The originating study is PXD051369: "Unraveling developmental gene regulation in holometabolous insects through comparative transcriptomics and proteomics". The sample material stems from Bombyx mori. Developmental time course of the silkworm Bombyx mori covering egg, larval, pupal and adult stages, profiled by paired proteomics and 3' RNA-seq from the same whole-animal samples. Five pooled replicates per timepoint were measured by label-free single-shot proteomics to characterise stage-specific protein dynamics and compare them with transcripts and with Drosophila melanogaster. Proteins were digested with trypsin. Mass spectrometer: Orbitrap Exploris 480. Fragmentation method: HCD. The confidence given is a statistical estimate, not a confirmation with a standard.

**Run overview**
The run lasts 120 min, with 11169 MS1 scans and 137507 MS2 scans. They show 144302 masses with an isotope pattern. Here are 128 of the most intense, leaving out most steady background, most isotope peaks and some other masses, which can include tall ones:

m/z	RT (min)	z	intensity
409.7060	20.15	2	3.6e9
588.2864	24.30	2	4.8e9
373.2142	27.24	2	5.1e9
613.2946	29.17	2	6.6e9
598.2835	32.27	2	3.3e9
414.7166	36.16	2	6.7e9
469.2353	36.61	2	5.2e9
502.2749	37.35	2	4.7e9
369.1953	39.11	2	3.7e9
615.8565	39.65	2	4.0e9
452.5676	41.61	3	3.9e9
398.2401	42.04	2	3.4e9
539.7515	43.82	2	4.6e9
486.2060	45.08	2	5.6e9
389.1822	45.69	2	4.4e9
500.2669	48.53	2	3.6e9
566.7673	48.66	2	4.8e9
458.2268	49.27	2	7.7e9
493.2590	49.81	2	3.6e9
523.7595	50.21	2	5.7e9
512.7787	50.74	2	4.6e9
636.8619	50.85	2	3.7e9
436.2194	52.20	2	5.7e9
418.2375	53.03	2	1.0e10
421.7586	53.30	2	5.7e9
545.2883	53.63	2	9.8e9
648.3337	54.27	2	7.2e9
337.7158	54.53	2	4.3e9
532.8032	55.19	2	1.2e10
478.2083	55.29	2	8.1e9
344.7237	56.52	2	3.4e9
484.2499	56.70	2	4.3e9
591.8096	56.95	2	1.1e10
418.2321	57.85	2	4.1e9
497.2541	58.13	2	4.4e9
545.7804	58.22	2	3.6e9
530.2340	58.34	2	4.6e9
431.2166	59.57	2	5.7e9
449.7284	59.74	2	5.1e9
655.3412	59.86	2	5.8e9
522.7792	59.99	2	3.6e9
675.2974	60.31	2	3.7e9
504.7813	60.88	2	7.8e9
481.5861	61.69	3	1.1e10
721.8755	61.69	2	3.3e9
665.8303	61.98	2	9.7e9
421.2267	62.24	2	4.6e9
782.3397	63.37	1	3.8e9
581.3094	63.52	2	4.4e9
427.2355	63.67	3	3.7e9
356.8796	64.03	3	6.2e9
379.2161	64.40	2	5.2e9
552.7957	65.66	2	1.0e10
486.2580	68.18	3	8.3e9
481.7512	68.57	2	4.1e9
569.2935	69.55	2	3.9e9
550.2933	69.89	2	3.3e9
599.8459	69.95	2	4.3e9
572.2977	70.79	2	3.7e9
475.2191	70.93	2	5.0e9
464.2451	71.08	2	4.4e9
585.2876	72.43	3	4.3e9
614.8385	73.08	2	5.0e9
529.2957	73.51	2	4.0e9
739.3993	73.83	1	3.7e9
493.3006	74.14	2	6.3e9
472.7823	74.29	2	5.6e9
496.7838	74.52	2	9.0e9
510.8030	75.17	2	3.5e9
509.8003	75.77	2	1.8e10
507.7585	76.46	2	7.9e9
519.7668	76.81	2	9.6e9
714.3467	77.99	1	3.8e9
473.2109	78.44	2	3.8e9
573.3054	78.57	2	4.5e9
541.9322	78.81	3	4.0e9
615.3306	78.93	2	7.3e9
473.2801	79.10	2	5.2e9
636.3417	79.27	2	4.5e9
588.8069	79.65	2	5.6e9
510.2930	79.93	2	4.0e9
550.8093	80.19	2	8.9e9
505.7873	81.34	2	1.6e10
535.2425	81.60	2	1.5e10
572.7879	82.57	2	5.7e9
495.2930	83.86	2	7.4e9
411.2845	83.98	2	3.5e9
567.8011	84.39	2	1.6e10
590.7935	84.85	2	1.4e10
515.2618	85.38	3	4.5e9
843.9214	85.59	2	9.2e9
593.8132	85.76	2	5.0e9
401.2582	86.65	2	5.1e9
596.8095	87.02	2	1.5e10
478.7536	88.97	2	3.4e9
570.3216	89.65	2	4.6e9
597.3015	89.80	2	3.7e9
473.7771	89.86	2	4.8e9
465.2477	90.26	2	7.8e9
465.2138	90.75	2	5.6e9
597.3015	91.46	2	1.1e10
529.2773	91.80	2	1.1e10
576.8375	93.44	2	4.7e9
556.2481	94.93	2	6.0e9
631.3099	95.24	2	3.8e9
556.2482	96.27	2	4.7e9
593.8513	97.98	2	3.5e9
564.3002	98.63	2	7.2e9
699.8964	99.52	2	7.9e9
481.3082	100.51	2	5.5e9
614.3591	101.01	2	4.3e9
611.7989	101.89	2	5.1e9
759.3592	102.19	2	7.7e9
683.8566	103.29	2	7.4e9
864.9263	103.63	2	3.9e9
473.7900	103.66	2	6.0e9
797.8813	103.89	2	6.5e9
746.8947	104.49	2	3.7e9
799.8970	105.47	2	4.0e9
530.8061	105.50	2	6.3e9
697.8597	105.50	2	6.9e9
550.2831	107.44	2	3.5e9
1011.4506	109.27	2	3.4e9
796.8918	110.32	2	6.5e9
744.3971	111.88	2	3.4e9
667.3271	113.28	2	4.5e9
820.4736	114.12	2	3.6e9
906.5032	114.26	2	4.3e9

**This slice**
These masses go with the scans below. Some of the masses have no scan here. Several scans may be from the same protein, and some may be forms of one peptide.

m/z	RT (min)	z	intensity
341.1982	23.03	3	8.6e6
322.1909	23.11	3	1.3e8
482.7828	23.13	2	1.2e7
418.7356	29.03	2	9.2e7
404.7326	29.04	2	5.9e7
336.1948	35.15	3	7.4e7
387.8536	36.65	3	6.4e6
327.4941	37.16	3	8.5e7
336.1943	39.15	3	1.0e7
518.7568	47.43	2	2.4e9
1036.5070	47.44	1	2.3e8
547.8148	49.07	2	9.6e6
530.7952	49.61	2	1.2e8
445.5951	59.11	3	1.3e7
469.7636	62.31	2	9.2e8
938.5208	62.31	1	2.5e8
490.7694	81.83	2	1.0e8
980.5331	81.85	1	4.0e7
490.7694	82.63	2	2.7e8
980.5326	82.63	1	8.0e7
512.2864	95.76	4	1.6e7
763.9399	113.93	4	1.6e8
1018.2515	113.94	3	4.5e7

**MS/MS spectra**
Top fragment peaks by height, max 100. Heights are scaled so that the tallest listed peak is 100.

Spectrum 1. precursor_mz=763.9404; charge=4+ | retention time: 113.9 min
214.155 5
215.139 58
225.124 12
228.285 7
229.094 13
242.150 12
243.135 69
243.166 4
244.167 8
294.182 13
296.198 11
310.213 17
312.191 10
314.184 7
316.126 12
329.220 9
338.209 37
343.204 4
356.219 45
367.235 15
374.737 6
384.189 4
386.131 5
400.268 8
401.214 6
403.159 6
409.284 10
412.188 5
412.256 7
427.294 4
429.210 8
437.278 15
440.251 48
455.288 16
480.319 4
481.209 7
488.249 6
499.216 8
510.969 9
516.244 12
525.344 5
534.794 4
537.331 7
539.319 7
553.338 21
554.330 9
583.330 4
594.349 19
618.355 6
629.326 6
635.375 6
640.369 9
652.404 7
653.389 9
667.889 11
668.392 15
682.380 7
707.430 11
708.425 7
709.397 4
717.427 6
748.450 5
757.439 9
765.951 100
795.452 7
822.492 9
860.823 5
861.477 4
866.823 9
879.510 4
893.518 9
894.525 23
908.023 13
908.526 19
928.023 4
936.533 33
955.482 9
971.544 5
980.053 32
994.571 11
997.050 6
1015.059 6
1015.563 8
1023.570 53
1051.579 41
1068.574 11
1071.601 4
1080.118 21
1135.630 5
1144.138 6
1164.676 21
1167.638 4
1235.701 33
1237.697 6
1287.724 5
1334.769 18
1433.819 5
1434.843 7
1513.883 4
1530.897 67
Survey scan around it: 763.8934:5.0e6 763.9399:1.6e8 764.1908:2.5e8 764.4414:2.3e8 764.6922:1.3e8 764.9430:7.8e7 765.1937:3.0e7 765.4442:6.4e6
Explained peaks:
214.16,LQ-CO internal
215.14,a2
225.12,b2-H2O
229.09,GGN internal
242.15,LQ internal
243.14,b2
244.17,y2
294.18,PTL-H2O internal
296.20,PVV internal
310.21,IVP internal
312.19,PTL internal
316.13,SGGN internal
338.21,b3-H2O
356.22,b3
367.24,PVVA internal
400.27,y3
409.28,IPVV internal
427.29,a4
437.28,b4-H2O
440.25,PTLQ internal
455.29,b4
480.32,PVVAL internal
510.97,y14+++
537.33,y4
553.34,PTLQL internal
594.35,y5
618.36,y11++
635.38,b6-H2O
640.37,PTLQLS internal
653.39,b6
667.89,y12++
668.39,y12++ isotope
707.43,y6
708.43,y13-H2O++
717.43,y13++
757.44,y14-NH3++
765.95,y14++
822.49,y15++
866.82,y25+++
879.51,y16++
893.52,y7
894.53,b8
908.02,y17++
908.53,y17++ isotope
928.02,y18-NH3++
936.53,y18++
971.54,y19-NH3++
980.05,y19++
994.57,y8
1015.06,y20-NH3++
1015.56,y20-NH3++ isotope
1023.57,y20++
1051.58,y9
1071.60,y21-NH3++
1080.12,y21++
1135.63,y22-NH3++
1144.14,y22++
1164.68,y10
1235.70,y11
1334.77,y12
1513.88,y14-NH3
1530.90,y14
Proposed sequence: ELIVPTLQLSSGGNIPVVALGTWLGHRPK (confident, 99%)
Protein: Aldo-keto reductase (ald1, H9IVS0)

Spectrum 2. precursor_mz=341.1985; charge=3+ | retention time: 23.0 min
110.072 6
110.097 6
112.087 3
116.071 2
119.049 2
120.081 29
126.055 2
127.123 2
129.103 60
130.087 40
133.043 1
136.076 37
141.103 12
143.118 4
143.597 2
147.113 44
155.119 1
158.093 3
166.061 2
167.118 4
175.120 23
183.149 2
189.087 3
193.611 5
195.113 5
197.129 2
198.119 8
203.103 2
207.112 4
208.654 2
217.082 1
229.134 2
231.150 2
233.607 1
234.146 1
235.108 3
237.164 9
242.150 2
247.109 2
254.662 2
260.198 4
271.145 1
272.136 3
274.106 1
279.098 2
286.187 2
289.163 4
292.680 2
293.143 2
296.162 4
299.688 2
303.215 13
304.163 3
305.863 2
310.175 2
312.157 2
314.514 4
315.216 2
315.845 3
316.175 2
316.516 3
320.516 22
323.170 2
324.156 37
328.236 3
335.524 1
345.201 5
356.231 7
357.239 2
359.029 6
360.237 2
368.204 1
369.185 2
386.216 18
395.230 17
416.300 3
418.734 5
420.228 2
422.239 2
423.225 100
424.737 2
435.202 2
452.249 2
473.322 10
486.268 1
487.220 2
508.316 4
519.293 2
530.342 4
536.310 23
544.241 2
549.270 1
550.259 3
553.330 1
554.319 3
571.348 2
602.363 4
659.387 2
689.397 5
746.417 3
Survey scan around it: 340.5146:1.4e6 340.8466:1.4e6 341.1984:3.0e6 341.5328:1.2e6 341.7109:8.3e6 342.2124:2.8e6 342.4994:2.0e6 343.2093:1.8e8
Explained peaks:
112.09,imm(R-NH3)
120.08,imm(F)
143.60,y2-NH3++
158.09,y1-NH3
175.12,y1
208.65,y3++
237.16,y4++
286.19,y2-NH3
292.68,y5-H2O++
303.22,y2
335.52,prec-NH3+++
345.20,y6++
416.30,y3
418.73,y7++
420.23,b3
473.32,y4
549.27,b4
602.36,y5
689.40,y6
Proposed sequence: K(+57.02)FSEGLKR (leaning, 70%)
Protein: Aldo-keto reductase (ald1, H9IVS0), if the peptide is right

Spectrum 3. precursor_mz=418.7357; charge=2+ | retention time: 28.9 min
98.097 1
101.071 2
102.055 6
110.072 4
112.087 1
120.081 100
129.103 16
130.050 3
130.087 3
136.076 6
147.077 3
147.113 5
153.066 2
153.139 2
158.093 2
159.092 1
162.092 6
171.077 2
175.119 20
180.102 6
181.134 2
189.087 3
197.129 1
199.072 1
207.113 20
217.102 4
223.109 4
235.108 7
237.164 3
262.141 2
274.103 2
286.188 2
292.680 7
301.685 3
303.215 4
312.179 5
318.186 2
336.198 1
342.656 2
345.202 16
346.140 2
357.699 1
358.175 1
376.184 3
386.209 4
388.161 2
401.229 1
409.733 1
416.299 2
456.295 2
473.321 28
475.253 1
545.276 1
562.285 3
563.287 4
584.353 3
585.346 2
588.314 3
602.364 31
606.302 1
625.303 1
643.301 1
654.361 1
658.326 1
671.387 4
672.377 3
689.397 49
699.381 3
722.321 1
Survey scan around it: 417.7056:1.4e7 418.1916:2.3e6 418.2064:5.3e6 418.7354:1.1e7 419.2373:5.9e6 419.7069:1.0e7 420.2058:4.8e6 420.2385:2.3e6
Explained peaks:
102.06,imm(E)
112.09,imm(R-NH3)
120.08,imm(F)
158.09,y1-NH3
175.12,y1
207.11,a2
235.11,b2
237.16,y4++
274.10,SEG internal
286.19,y2-NH3
292.68,y5-H2O++
301.69,y5++
303.22,y2
336.20,y6-H2O++
345.20,y6++
346.14,b3-H2O
409.73,prec-H2O++
416.30,y3
456.30,y4-NH3
473.32,y4
584.35,y5-H2O
602.36,y5
671.39,y6-H2O
689.40,y6
Proposed sequence: FSEGLKR (fairly confident, 95%)
Protein: Aldo-keto reductase (ald1, H9IVS0)

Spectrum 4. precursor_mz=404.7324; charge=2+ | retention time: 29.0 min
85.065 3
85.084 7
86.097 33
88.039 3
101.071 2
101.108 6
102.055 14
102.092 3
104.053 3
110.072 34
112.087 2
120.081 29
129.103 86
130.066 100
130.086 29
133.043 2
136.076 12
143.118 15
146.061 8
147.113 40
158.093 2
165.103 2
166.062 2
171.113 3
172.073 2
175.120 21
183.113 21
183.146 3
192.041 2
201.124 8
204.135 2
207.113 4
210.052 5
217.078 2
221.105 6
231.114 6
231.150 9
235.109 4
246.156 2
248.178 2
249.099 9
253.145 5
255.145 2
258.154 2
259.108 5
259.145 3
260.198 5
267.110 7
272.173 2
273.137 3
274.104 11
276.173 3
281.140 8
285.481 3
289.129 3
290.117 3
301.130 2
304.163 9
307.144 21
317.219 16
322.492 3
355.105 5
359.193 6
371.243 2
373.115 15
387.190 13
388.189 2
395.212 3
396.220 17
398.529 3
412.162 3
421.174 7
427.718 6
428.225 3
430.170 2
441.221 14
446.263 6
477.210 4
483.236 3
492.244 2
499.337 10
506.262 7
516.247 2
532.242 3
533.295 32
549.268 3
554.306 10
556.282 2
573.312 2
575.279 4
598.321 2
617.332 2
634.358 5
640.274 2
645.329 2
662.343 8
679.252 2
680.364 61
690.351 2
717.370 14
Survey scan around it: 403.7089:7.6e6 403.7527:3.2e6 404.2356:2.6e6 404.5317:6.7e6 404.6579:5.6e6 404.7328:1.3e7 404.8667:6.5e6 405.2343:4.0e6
Explained peaks:
86.10,imm(L/I)
101.11,a1
102.06,imm(E)
120.08,imm(F)
129.10,y1-H2O
130.09,y1-NH3
147.11,y1
248.18,a2
259.15,b2-NH3
260.20,y2
274.10,SEG internal
276.17,b2
317.22,y3
387.19,SEGL internal
396.22,prec-NH3++
421.17,FSEG internal
446.26,y4
492.24,b4
532.24,b5-NH3
533.30,y5
549.27,b5
645.33,b6-NH3
680.36,y6
Proposed sequence: KFSEGLK (confident, 99%)
Protein: Aldo-keto reductase (ald1, H9IVS0)

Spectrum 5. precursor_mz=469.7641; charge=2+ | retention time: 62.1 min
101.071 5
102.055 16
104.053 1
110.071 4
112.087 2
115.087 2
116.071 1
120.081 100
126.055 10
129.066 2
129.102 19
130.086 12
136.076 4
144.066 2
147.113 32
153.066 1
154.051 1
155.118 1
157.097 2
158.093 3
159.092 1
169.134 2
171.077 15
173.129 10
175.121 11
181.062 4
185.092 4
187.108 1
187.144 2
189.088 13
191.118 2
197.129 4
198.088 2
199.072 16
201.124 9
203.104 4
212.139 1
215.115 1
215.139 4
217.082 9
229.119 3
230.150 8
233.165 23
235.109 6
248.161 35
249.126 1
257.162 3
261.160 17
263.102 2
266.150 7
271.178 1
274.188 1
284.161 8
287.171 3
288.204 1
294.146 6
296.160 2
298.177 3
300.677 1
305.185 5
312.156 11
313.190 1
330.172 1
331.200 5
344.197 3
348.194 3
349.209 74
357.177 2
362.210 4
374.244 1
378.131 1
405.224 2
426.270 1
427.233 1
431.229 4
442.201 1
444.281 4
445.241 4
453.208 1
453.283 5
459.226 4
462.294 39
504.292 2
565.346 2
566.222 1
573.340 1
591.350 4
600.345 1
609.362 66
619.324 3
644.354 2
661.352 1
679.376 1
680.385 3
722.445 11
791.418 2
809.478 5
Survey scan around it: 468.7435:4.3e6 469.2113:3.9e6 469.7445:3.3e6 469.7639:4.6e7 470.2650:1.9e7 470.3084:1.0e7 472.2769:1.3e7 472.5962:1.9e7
Explained peaks:
102.06,a1
120.08,imm(F)
129.10,y1-H2O
130.09,y1-NH3
147.11,y1
173.13,SI-CO internal
185.09,TT-H2O internal
187.14,IT-CO internal
189.09,a2
197.13,IT-H2O internal
199.07,b2-H2O
201.12,SI internal
203.10,TT internal
215.14,IT internal
217.08,b2
230.15,y2-H2O
233.17,IF-CO internal
248.16,y2
261.16,IF internal
305.19,y5++
312.16,b3-H2O
331.20,y3-H2O
344.20,FIT-H2O internal
348.19,SIF internal
349.21,y3
362.21,FIT internal
374.24,IFI internal
444.28,y4-H2O
459.23,b4-H2O
462.29,y4
591.35,y5-H2O
609.36,y5
722.45,y6
809.48,y7
Proposed sequence: ESIFITTK (confident, 99%)
Protein: Aldo-keto reductase (ald1, H9IVS0)

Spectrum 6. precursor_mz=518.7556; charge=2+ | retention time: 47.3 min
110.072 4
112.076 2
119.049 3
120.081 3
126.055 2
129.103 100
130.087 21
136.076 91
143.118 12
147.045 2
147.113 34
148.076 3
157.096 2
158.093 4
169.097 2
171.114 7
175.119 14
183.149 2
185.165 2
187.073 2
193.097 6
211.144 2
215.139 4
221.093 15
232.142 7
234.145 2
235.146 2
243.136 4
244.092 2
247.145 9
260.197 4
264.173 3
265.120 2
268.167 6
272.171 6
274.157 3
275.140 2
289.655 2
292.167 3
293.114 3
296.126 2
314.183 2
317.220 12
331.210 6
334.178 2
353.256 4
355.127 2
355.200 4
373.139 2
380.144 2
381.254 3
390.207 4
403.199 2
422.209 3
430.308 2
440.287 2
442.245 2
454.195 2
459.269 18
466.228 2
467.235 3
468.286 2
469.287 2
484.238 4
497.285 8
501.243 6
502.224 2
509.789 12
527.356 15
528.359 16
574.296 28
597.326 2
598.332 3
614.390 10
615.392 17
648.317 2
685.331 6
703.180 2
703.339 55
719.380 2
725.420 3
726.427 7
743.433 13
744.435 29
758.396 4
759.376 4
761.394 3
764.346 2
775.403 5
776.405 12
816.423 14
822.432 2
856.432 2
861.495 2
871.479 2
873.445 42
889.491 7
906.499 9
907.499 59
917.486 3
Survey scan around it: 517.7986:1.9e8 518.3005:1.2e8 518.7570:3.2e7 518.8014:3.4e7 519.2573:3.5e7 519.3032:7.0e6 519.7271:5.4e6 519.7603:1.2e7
Explained peaks:
136.08,imm(Y)
158.09,y1-NH3
175.12,y1
193.10,a2
221.09,b2
232.14,y2
314.18,y3-NH3
331.21,y3
334.18,b3
355.13,EDQ-H2O internal
373.14,EDQ internal
442.25,y4-NH3
459.27,y4
574.30,y5
685.33,y6-H2O
703.34,y6
816.42,y7
873.45,y8
Proposed sequence: YGIEDQVGR (confident, 99%)
Protein: Aldo-keto reductase (ald1, H9IVS0)

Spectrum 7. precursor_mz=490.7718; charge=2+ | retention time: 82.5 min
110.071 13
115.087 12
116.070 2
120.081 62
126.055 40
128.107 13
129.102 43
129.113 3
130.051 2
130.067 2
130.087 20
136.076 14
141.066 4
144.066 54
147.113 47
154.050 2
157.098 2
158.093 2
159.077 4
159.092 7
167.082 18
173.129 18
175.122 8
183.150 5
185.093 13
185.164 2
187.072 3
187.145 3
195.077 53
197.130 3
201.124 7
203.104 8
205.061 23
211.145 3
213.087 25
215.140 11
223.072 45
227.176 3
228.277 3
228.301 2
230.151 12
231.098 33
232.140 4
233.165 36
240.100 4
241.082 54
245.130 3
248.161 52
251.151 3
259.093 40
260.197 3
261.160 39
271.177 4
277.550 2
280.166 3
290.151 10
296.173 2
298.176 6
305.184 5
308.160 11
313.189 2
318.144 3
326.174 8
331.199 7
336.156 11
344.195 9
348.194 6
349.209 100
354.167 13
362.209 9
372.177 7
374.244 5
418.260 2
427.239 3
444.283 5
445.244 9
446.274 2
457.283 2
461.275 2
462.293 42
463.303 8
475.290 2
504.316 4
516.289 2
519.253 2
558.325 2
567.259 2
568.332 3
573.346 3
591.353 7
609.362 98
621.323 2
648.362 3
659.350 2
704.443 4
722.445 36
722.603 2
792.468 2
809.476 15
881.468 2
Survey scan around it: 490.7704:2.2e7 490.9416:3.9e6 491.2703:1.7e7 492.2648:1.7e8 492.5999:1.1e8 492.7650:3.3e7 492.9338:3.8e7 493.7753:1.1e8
Compared with scan 5, this peptide measures about 42.02 Da heavier. Recurring here: scan 5's y1, y2, y3, y4, y5, y5++, y6 and y7. Moved by the same mass: that scan's b2 to 259.09.
Explained peaks:
120.08,imm(F)
129.10,y1-H2O
130.09,y1-NH3
144.07,a1
147.11,y1
173.13,SI-CO internal
185.09,TT-H2O internal
187.15,IT-CO internal
197.13,IT-H2O internal
201.12,SI internal
203.10,TT internal
215.14,IT internal
230.15,y2-H2O
231.10,a2
233.17,IF-CO internal
241.08,b2-H2O
248.16,y2
259.09,b2
261.16,IF internal
305.18,y5++
331.20,y3-H2O
344.20,FIT-H2O internal
348.19,SIF internal
349.21,y3
354.17,b3-H2O
362.21,FIT internal
372.18,b3
374.24,IFI internal
444.28,y4-H2O
461.28,SIFI internal
462.29,y4
475.29,IFIT internal
591.35,y5-H2O
609.36,y5
722.45,y6
809.48,y7
Proposed sequence: (+42.01)-ESIFITTK (fairly confident, 90%)
Protein: Aldo-keto reductase (ald1, H9IVS0)

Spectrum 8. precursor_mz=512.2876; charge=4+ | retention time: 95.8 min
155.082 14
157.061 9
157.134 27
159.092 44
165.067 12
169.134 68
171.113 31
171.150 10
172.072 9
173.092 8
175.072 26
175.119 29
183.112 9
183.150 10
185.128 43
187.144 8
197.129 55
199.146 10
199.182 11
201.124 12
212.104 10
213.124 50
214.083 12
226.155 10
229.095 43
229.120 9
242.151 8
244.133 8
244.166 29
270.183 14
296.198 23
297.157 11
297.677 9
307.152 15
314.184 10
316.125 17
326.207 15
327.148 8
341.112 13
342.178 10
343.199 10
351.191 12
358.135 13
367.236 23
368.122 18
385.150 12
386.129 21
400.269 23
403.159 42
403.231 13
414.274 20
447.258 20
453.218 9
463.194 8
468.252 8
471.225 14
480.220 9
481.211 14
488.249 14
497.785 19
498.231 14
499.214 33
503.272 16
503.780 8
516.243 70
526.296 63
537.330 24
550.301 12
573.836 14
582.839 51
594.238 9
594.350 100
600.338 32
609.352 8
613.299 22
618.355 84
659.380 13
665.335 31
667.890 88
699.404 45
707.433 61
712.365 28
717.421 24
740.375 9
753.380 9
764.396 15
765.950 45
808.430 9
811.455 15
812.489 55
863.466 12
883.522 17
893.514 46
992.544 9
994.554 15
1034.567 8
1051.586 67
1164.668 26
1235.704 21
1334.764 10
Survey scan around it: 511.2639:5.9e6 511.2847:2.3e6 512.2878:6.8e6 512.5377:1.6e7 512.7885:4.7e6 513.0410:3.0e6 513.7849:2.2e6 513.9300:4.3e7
Compared with scan 1, this peptide measures about 1006.61 Da lighter. Shared peaks include that scan's y9, y10, y11, y11++, y12, y12++, y13++ and y14++.
Explained peaks:
157.06,b2-H2O
157.13,AL-CO internal
159.09,imm(W)
169.13,PV-CO internal
171.11,VA internal
171.15,VV-CO internal
172.07,GN internal
175.07,b2
185.13,AL internal
197.13,PV internal
199.15,VV internal
214.08,b3-H2O
226.16,y2-H2O
229.10,GGN internal
242.15,ALG internal
244.17,y2
270.18,VVA internal
296.20,PVV internal
297.68,y5++
316.13,SGGN internal
342.18,GGNI internal
343.20,ALGT internal
351.19,GHR internal
367.24,PVVA internal
385.15,b5-H2O
386.13,b5-NH3
400.27,y3
403.16,b5
447.26,y7++
488.25,a6
497.79,y8++
498.23,b6-H2O
499.21,b6-NH3
516.24,b6
526.30,y9++
537.33,y4
573.84,y10-H2O++
582.84,y10++
594.35,y5
609.35,y11-H2O++
613.30,b7
618.36,y11++
659.38,y12-NH3++
667.89,y12++
707.43,y6
712.37,b8
717.42,y13++
765.95,y14++
893.51,y7
994.55,y8
1034.57,b12-H2O
1051.59,y9
1164.67,y10
1235.70,y11
1334.76,y12
Proposed sequence: SSGGNIPVVALGTWLGHRPK (confident, 99%)
Protein: Aldo-keto reductase (ald1, H9IVS0)

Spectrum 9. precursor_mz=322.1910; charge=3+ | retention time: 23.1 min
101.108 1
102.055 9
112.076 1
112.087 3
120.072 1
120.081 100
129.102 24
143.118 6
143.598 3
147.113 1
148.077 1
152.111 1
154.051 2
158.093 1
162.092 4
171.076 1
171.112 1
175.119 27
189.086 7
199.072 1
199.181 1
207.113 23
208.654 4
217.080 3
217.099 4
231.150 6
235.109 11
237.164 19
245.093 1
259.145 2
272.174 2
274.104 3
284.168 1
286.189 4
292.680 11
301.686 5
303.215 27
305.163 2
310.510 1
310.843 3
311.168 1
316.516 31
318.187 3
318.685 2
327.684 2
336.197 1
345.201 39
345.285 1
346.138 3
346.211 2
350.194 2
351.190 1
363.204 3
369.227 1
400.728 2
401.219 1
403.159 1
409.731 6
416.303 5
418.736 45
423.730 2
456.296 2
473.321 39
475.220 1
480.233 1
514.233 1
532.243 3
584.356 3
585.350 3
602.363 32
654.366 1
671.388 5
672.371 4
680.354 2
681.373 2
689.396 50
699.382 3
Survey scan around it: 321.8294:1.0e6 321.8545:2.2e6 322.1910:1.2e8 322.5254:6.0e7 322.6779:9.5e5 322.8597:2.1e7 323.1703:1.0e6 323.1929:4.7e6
Against scan 3, the neutral mass is about 128.09 Da heavier. Recurring here: that scan's y2, y3, y4, y4++, y5, y5++, y6 and y6++. Moved by the same mass: scan 3's b2 to 363.20 (b3 here).
Explained peaks:
101.11,a1
102.06,imm(E)
112.09,imm(R-NH3)
120.08,imm(F)
143.12,GL-CO internal
143.60,y2-NH3++
152.11,y2++
158.09,y1-NH3
171.11,GL internal
175.12,y1
207.11,FS-CO internal
208.65,y3++
217.10,FS-H2O internal
235.11,FS internal
237.16,y4++
259.15,b2-NH3
274.10,SEG internal
286.19,y2-NH3
292.68,y5-H2O++
301.69,y5++
303.22,y2
316.52,prec-NH3+++
336.20,y6-H2O++
345.20,y6++
363.20,b3
409.73,y7-H2O++
416.30,y3
418.74,y7++
456.30,y4-NH3
473.32,y4
475.22,b4-NH3
532.24,b5-NH3
584.36,y5-H2O
602.36,y5
671.39,y6-H2O
672.37,y6-NH3
689.40,y6
Proposed sequence: KFSEGLKR (confident, 99%)
Protein: Aldo-keto reductase (ald1, H9IVS0)

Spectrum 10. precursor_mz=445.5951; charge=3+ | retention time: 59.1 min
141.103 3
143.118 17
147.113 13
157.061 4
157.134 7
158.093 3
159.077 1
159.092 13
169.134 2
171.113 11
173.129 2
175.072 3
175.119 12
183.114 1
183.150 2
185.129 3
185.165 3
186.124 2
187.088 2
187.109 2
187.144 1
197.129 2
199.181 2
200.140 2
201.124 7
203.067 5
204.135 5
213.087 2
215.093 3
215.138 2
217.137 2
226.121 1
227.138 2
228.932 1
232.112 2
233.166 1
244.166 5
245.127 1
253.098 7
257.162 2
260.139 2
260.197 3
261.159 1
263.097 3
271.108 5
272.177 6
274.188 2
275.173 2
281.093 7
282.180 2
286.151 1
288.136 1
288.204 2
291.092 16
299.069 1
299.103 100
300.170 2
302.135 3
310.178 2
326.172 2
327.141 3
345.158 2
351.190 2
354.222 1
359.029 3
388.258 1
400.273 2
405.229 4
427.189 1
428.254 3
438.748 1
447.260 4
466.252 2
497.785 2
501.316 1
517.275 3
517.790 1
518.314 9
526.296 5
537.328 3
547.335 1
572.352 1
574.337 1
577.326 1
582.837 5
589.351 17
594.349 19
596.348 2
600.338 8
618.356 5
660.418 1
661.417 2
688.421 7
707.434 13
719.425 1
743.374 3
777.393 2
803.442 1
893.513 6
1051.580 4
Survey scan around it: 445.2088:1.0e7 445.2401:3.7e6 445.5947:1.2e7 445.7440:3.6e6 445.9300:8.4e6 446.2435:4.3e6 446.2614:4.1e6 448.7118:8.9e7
Against scan 8, this peptide measures about 711.36 Da lighter. The peaks in common include scan 8's y6, y7, y7++, y8++, y9, y9++, y10++ and y11++.
Explained peaks:
143.12,a2
147.11,y1
159.09,imm(W)
171.11,b2
227.14,y2-NH3
244.17,y2
345.16,GTW internal
351.19,GHR internal
354.22,y6++
438.75,y7-NH3++
447.26,y7++
497.79,y8++
526.30,y9++
537.33,y4
577.33,y5-NH3
582.84,y10++
594.35,y5
618.36,y11++
707.43,y6
893.51,y7
1051.58,y9
Proposed sequence: VALGTWLGHRPK (confident, 99%)
Protein: Aldo-keto reductase (ald1, H9IVS0)

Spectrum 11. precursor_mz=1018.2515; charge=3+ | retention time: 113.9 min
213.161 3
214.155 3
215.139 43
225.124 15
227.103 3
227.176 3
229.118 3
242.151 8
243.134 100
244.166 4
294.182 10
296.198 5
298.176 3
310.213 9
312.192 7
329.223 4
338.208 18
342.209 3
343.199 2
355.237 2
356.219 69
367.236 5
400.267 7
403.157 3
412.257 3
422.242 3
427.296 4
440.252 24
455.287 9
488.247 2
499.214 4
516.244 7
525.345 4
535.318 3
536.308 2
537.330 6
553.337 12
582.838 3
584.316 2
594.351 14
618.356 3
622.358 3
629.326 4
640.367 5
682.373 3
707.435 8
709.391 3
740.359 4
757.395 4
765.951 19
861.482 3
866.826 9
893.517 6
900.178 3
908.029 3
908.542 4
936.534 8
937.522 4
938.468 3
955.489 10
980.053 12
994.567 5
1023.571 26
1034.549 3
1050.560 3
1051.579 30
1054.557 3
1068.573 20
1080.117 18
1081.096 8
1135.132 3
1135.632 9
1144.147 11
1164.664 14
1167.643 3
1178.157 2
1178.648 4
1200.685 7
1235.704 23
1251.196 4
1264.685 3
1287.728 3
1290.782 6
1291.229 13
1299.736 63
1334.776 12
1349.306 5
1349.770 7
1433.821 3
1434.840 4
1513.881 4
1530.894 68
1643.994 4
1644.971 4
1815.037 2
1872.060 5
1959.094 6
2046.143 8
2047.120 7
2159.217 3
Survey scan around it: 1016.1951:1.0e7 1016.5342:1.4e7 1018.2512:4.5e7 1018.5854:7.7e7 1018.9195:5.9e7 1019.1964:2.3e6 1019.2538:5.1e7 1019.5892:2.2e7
Same neutral mass as scan 1, in a different charge state and at about the same time. Shared peaks include scan 1's y14, y14++, y17++, y18++, y19++, y20++, y21++ and y22++.
Explained peaks:
213.16,IV internal
214.16,LQ-CO internal
215.14,a2
225.12,b2-H2O
227.18,LI internal
242.15,LQ internal
243.13,b2
244.17,y2
294.18,PTL-H2O internal
296.20,PVV internal
298.18,VPT internal
310.21,IVP internal
312.19,PTL internal
338.21,b3-H2O
343.20,TLQ internal
355.24,LQL internal
356.22,b3
367.24,PVVA internal
400.27,y3
427.30,a4
440.25,PTLQ internal
455.29,b4
537.33,y4
553.34,PTLQL internal
582.84,y10++
594.35,y5
618.36,y11++
640.37,PTLQLS internal
707.44,y6
765.95,y14++
893.52,y7
908.03,y17++
936.53,y18++
980.05,y19++
994.57,y8
1023.57,y20++
1034.55,y9-NH3
1051.58,y9
1080.12,y21++
1135.13,y22-H2O++
1135.63,y22-NH3++
1144.15,y22++
1164.66,y10
1200.69,y23++
1235.70,y11
1251.20,y24++
1291.23,y25-NH3++
1299.74,y25++
1334.78,y12
1433.82,y13
1513.88,y14-NH3
1530.89,y14
1643.99,y15
1815.04,y17
1872.06,y18
1959.09,y19
2046.14,y20
2159.22,y21
Proposed sequence: ELIVPTLQLSSGGNIPVVALGTWLGHRPK (confident, 99%)
Protein: Aldo-keto reductase (ald1, H9IVS0)

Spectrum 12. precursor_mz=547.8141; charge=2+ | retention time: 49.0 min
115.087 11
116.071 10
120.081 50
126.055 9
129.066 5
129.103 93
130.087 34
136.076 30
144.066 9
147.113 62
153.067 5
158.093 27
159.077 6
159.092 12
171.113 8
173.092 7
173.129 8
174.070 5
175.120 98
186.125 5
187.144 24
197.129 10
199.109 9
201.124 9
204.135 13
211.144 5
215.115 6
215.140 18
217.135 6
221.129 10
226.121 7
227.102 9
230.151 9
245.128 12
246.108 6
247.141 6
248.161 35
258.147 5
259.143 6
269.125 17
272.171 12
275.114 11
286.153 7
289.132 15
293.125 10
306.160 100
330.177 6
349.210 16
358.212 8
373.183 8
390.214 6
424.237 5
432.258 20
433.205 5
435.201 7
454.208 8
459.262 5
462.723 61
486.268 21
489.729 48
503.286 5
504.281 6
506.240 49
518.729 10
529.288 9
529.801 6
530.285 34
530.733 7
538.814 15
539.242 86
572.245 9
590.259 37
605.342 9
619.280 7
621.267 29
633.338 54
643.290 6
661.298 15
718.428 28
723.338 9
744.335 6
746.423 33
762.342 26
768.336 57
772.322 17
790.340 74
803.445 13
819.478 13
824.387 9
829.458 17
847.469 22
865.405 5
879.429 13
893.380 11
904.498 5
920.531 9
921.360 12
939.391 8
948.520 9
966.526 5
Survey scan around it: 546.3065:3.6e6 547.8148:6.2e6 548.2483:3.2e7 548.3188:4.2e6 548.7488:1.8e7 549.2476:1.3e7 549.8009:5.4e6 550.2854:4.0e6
Compared with scan 5, this peptide measures about 156.10 Da heavier. Recurring here: that scan's y1, y2 and y3. Shifted by that mass: scan 5's b2 to 373.18 (b3 here).
Explained peaks:
120.08,imm(F)
129.10,y1-H2O
130.09,y1-NH3
147.11,y1
230.15,y2-H2O
248.16,y2
269.13,b2-NH3
286.15,b2
349.21,y3
373.18,b3
424.24,b7++
486.27,b4
538.81,prec-H2O++
605.34,a5
633.34,b5
718.43,a6
746.42,b6
819.48,a7
829.46,b7-H2O
847.47,b7
948.52,b8
Proposed sequence: RESIFITTK (confident, 99%)
Protein: Aldo-keto reductase (ald1, H9IVS0)

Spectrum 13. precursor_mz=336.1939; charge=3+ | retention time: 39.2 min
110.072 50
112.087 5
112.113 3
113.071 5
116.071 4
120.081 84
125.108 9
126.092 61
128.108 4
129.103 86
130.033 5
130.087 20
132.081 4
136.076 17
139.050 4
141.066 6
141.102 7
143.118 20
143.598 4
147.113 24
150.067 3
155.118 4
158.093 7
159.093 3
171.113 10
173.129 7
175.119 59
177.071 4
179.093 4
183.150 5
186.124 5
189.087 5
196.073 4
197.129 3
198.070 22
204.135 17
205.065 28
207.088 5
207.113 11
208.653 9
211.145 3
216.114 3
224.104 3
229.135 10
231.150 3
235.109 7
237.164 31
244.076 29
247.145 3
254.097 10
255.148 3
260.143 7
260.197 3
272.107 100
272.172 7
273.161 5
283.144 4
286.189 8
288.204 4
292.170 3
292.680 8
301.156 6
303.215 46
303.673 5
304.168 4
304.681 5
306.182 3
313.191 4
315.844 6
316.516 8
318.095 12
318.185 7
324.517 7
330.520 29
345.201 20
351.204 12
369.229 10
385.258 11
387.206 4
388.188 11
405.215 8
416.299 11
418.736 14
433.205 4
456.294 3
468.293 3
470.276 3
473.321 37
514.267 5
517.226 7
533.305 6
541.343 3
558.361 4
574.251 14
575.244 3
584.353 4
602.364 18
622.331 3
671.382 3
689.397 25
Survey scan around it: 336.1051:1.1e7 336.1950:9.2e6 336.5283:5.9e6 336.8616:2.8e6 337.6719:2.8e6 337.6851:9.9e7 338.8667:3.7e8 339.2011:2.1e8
Compared with scan 9, the neutral mass is about 42.01 Da heavier. Recurring here: scan 9's y3, y3++, y4, y4++, y5, y6, y6++ and y7++. Moved by the same mass: scan 9's b3 to 405.22.
Explained peaks:
112.09,imm(R-NH3)
120.08,imm(F)
143.12,a1
143.60,y2-NH3++
158.09,y1-NH3
171.11,b1
175.12,y1
208.65,y3++
237.16,y4++
286.19,y2-NH3
292.68,y5-H2O++
301.16,b2-NH3
303.22,y2
318.19,b2
330.52,prec-NH3+++
345.20,y6++
387.21,b3-H2O
388.19,b3-NH3
405.22,b3
416.30,y3
418.74,y7++
456.29,y4-NH3
473.32,y4
517.23,b4-NH3
574.25,b5-NH3
584.35,y5-H2O
602.36,y5
671.38,y6-H2O
689.40,y6
Proposed sequence: (+42.01)-KFSEGLKR (fairly confident, 85%)
Protein: Aldo-keto reductase (ald1, H9IVS0)

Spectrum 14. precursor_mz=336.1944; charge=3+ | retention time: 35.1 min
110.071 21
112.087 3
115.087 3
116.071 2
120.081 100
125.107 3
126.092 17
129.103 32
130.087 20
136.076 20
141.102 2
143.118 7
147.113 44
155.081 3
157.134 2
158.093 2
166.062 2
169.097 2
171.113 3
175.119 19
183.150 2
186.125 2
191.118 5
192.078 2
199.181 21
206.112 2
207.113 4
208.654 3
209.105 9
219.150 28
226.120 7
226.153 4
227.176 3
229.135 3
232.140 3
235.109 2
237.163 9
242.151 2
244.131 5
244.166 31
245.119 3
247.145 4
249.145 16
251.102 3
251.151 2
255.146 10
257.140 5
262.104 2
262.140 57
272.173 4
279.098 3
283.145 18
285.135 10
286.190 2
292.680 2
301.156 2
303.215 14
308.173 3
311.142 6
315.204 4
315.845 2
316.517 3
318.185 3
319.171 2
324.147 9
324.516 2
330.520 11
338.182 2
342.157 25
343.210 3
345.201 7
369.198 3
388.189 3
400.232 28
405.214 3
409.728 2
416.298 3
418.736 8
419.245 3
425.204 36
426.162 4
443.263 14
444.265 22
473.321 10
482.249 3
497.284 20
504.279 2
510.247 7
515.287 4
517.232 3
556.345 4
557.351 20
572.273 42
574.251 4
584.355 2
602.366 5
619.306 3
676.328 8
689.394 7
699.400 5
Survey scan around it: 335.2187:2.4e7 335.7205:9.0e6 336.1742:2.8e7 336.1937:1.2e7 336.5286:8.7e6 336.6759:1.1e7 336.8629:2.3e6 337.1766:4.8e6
Same precursor as scan 13, but 4 min earlier. Shared peaks include that scan's y3, y3++, y4, y4++, y5, y6, y6++ and y7++.
Explained peaks:
112.09,imm(R-NH3)
120.08,imm(F)
143.12,a1
158.09,y1-NH3
171.11,b1
175.12,y1
208.65,y3++
237.16,y4++
286.19,y2-NH3
292.68,y5-H2O++
301.16,b2-NH3
303.22,y2
318.19,b2
330.52,prec-NH3+++
345.20,y6++
388.19,b3-NH3
405.21,b3
409.73,y7-H2O++
416.30,y3
418.74,y7++
473.32,y4
517.23,b4-NH3
574.25,b5-NH3
584.36,y5-H2O
602.37,y5
689.39,y6
Proposed sequence: (+42.01)-KFSEGLKR (leaning, 70%)
Protein: Aldo-keto reductase (ald1, H9IVS0), if the peptide is right

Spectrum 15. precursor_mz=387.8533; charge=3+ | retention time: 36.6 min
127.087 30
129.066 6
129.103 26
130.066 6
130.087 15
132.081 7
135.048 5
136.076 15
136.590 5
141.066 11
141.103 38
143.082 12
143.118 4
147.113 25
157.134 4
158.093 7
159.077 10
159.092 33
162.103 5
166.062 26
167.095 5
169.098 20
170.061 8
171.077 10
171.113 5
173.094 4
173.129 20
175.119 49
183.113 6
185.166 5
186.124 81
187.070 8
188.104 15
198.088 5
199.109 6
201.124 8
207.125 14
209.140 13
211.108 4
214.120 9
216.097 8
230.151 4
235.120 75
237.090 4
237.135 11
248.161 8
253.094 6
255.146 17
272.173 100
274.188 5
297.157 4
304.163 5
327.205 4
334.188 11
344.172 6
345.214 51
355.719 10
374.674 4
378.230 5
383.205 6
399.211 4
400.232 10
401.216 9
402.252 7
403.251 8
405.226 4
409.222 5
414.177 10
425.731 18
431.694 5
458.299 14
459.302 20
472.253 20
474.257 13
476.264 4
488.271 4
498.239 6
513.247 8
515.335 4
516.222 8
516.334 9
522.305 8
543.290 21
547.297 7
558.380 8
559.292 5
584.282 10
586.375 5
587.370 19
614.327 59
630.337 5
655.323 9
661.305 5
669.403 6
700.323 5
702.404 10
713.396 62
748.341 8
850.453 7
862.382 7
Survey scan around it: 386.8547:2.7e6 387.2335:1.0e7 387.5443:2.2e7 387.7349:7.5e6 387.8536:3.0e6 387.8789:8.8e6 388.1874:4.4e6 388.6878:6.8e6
Explained peaks:
136.08,imm(Y)
158.09,y1-NH3
159.09,imm(W)
175.12,y1
272.17,a2
304.16,y2
374.67,y5++
431.69,y6++
498.24,y3
516.22,y7-NH3++
661.31,y4
748.34,y5
862.38,y6
Proposed sequence: LWNSYH(+57.02)ER (leaning, 75%)
Protein: Aldo-keto reductase (ald1, H9IVS0), if the peptide is right

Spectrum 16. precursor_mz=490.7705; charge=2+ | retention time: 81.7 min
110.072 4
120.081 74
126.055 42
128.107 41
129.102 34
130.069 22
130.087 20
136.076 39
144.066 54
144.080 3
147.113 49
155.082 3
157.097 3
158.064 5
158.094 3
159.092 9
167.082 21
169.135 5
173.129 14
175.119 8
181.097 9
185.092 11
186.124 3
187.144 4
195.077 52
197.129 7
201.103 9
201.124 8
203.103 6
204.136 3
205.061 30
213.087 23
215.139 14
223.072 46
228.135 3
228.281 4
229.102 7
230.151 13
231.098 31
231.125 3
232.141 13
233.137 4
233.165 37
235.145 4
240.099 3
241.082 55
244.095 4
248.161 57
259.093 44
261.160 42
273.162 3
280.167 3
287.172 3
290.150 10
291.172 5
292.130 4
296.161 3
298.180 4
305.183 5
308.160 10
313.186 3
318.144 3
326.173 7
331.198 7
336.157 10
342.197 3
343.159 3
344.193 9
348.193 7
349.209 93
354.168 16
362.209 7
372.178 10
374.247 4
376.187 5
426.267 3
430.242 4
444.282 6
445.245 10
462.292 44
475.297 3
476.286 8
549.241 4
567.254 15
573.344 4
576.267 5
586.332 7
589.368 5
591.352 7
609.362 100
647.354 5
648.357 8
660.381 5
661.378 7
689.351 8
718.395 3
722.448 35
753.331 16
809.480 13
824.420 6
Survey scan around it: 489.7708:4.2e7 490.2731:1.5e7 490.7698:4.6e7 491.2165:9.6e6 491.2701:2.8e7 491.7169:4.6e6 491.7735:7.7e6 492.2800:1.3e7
Same precursor as scan 7. The peaks in common include that scan's y1, y2, y3, y4, y5, y5++, y6 and y7.
Explained peaks:
120.08,imm(F)
129.10,y1-H2O
130.09,y1-NH3
144.07,a1
147.11,y1
173.13,SI-CO internal
185.09,TT-H2O internal
187.14,IT-CO internal
197.13,IT-H2O internal
201.12,SI internal
203.10,TT internal
215.14,IT internal
230.15,y2-H2O
231.10,a2
233.17,IF-CO internal
241.08,b2-H2O
248.16,y2
259.09,b2
261.16,IF internal
305.18,y5++
331.20,y3-H2O
348.19,SIF internal
349.21,y3
354.17,b3-H2O
362.21,FIT internal
372.18,b3
374.25,IFI internal
444.28,y4-H2O
462.29,y4
591.35,y5-H2O
609.36,y5
722.45,y6
809.48,y7
Proposed sequence: (+42.01)-ESIFITTK (fairly confident, 90%)
Protein: Aldo-keto reductase (ald1, H9IVS0)

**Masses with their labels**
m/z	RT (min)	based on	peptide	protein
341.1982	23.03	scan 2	K(+57.02)FSEGLKR (uncertain)	ald1, if the peptide is right
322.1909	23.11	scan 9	KFSEGLKR	ald1
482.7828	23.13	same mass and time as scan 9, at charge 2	KFSEGLKR	ald1
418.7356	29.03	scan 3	FSEGLKR	ald1
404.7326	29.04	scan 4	KFSEGLK	ald1
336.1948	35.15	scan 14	(+42.01)-KFSEGLKR (uncertain)	ald1, if the peptide is right
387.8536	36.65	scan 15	LWNSYH(+57.02)ER (uncertain)	ald1, if the peptide is right
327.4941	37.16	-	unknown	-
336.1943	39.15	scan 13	(+42.01)-KFSEGLKR	ald1
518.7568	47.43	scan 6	YGIEDQVGR	ald1
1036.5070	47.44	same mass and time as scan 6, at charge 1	YGIEDQVGR	ald1
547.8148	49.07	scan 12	RESIFITTK	ald1
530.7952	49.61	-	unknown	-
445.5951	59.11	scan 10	VALGTWLGHRPK	ald1
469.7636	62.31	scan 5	ESIFITTK	ald1
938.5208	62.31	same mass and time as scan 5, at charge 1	ESIFITTK	ald1
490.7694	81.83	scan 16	(+42.01)-ESIFITTK	ald1
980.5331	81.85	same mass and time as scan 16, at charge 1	(+42.01)-ESIFITTK	ald1
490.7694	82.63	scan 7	(+42.01)-ESIFITTK	ald1
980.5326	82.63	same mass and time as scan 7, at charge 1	(+42.01)-ESIFITTK	ald1
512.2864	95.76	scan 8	SSGGNIPVVALGTWLGHRPK	ald1
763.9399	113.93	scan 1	ELIVPTLQLSSGGNIPVVALGTWLGHRPK	ald1
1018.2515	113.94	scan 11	ELIVPTLQLSSGGNIPVVALGTWLGHRPK	ald1

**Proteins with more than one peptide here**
- Scans 1, 3, 4, 5, 6, 7, 8, 9, 10, 11, 12, 13 and 16: 9 peptides of Aldo-keto reductase (ald1, H9IVS0). These scans cover residues 27-55, 86-94 and 99-114 of its 340 residues. Scans 2, 14 and 15 may belong here too.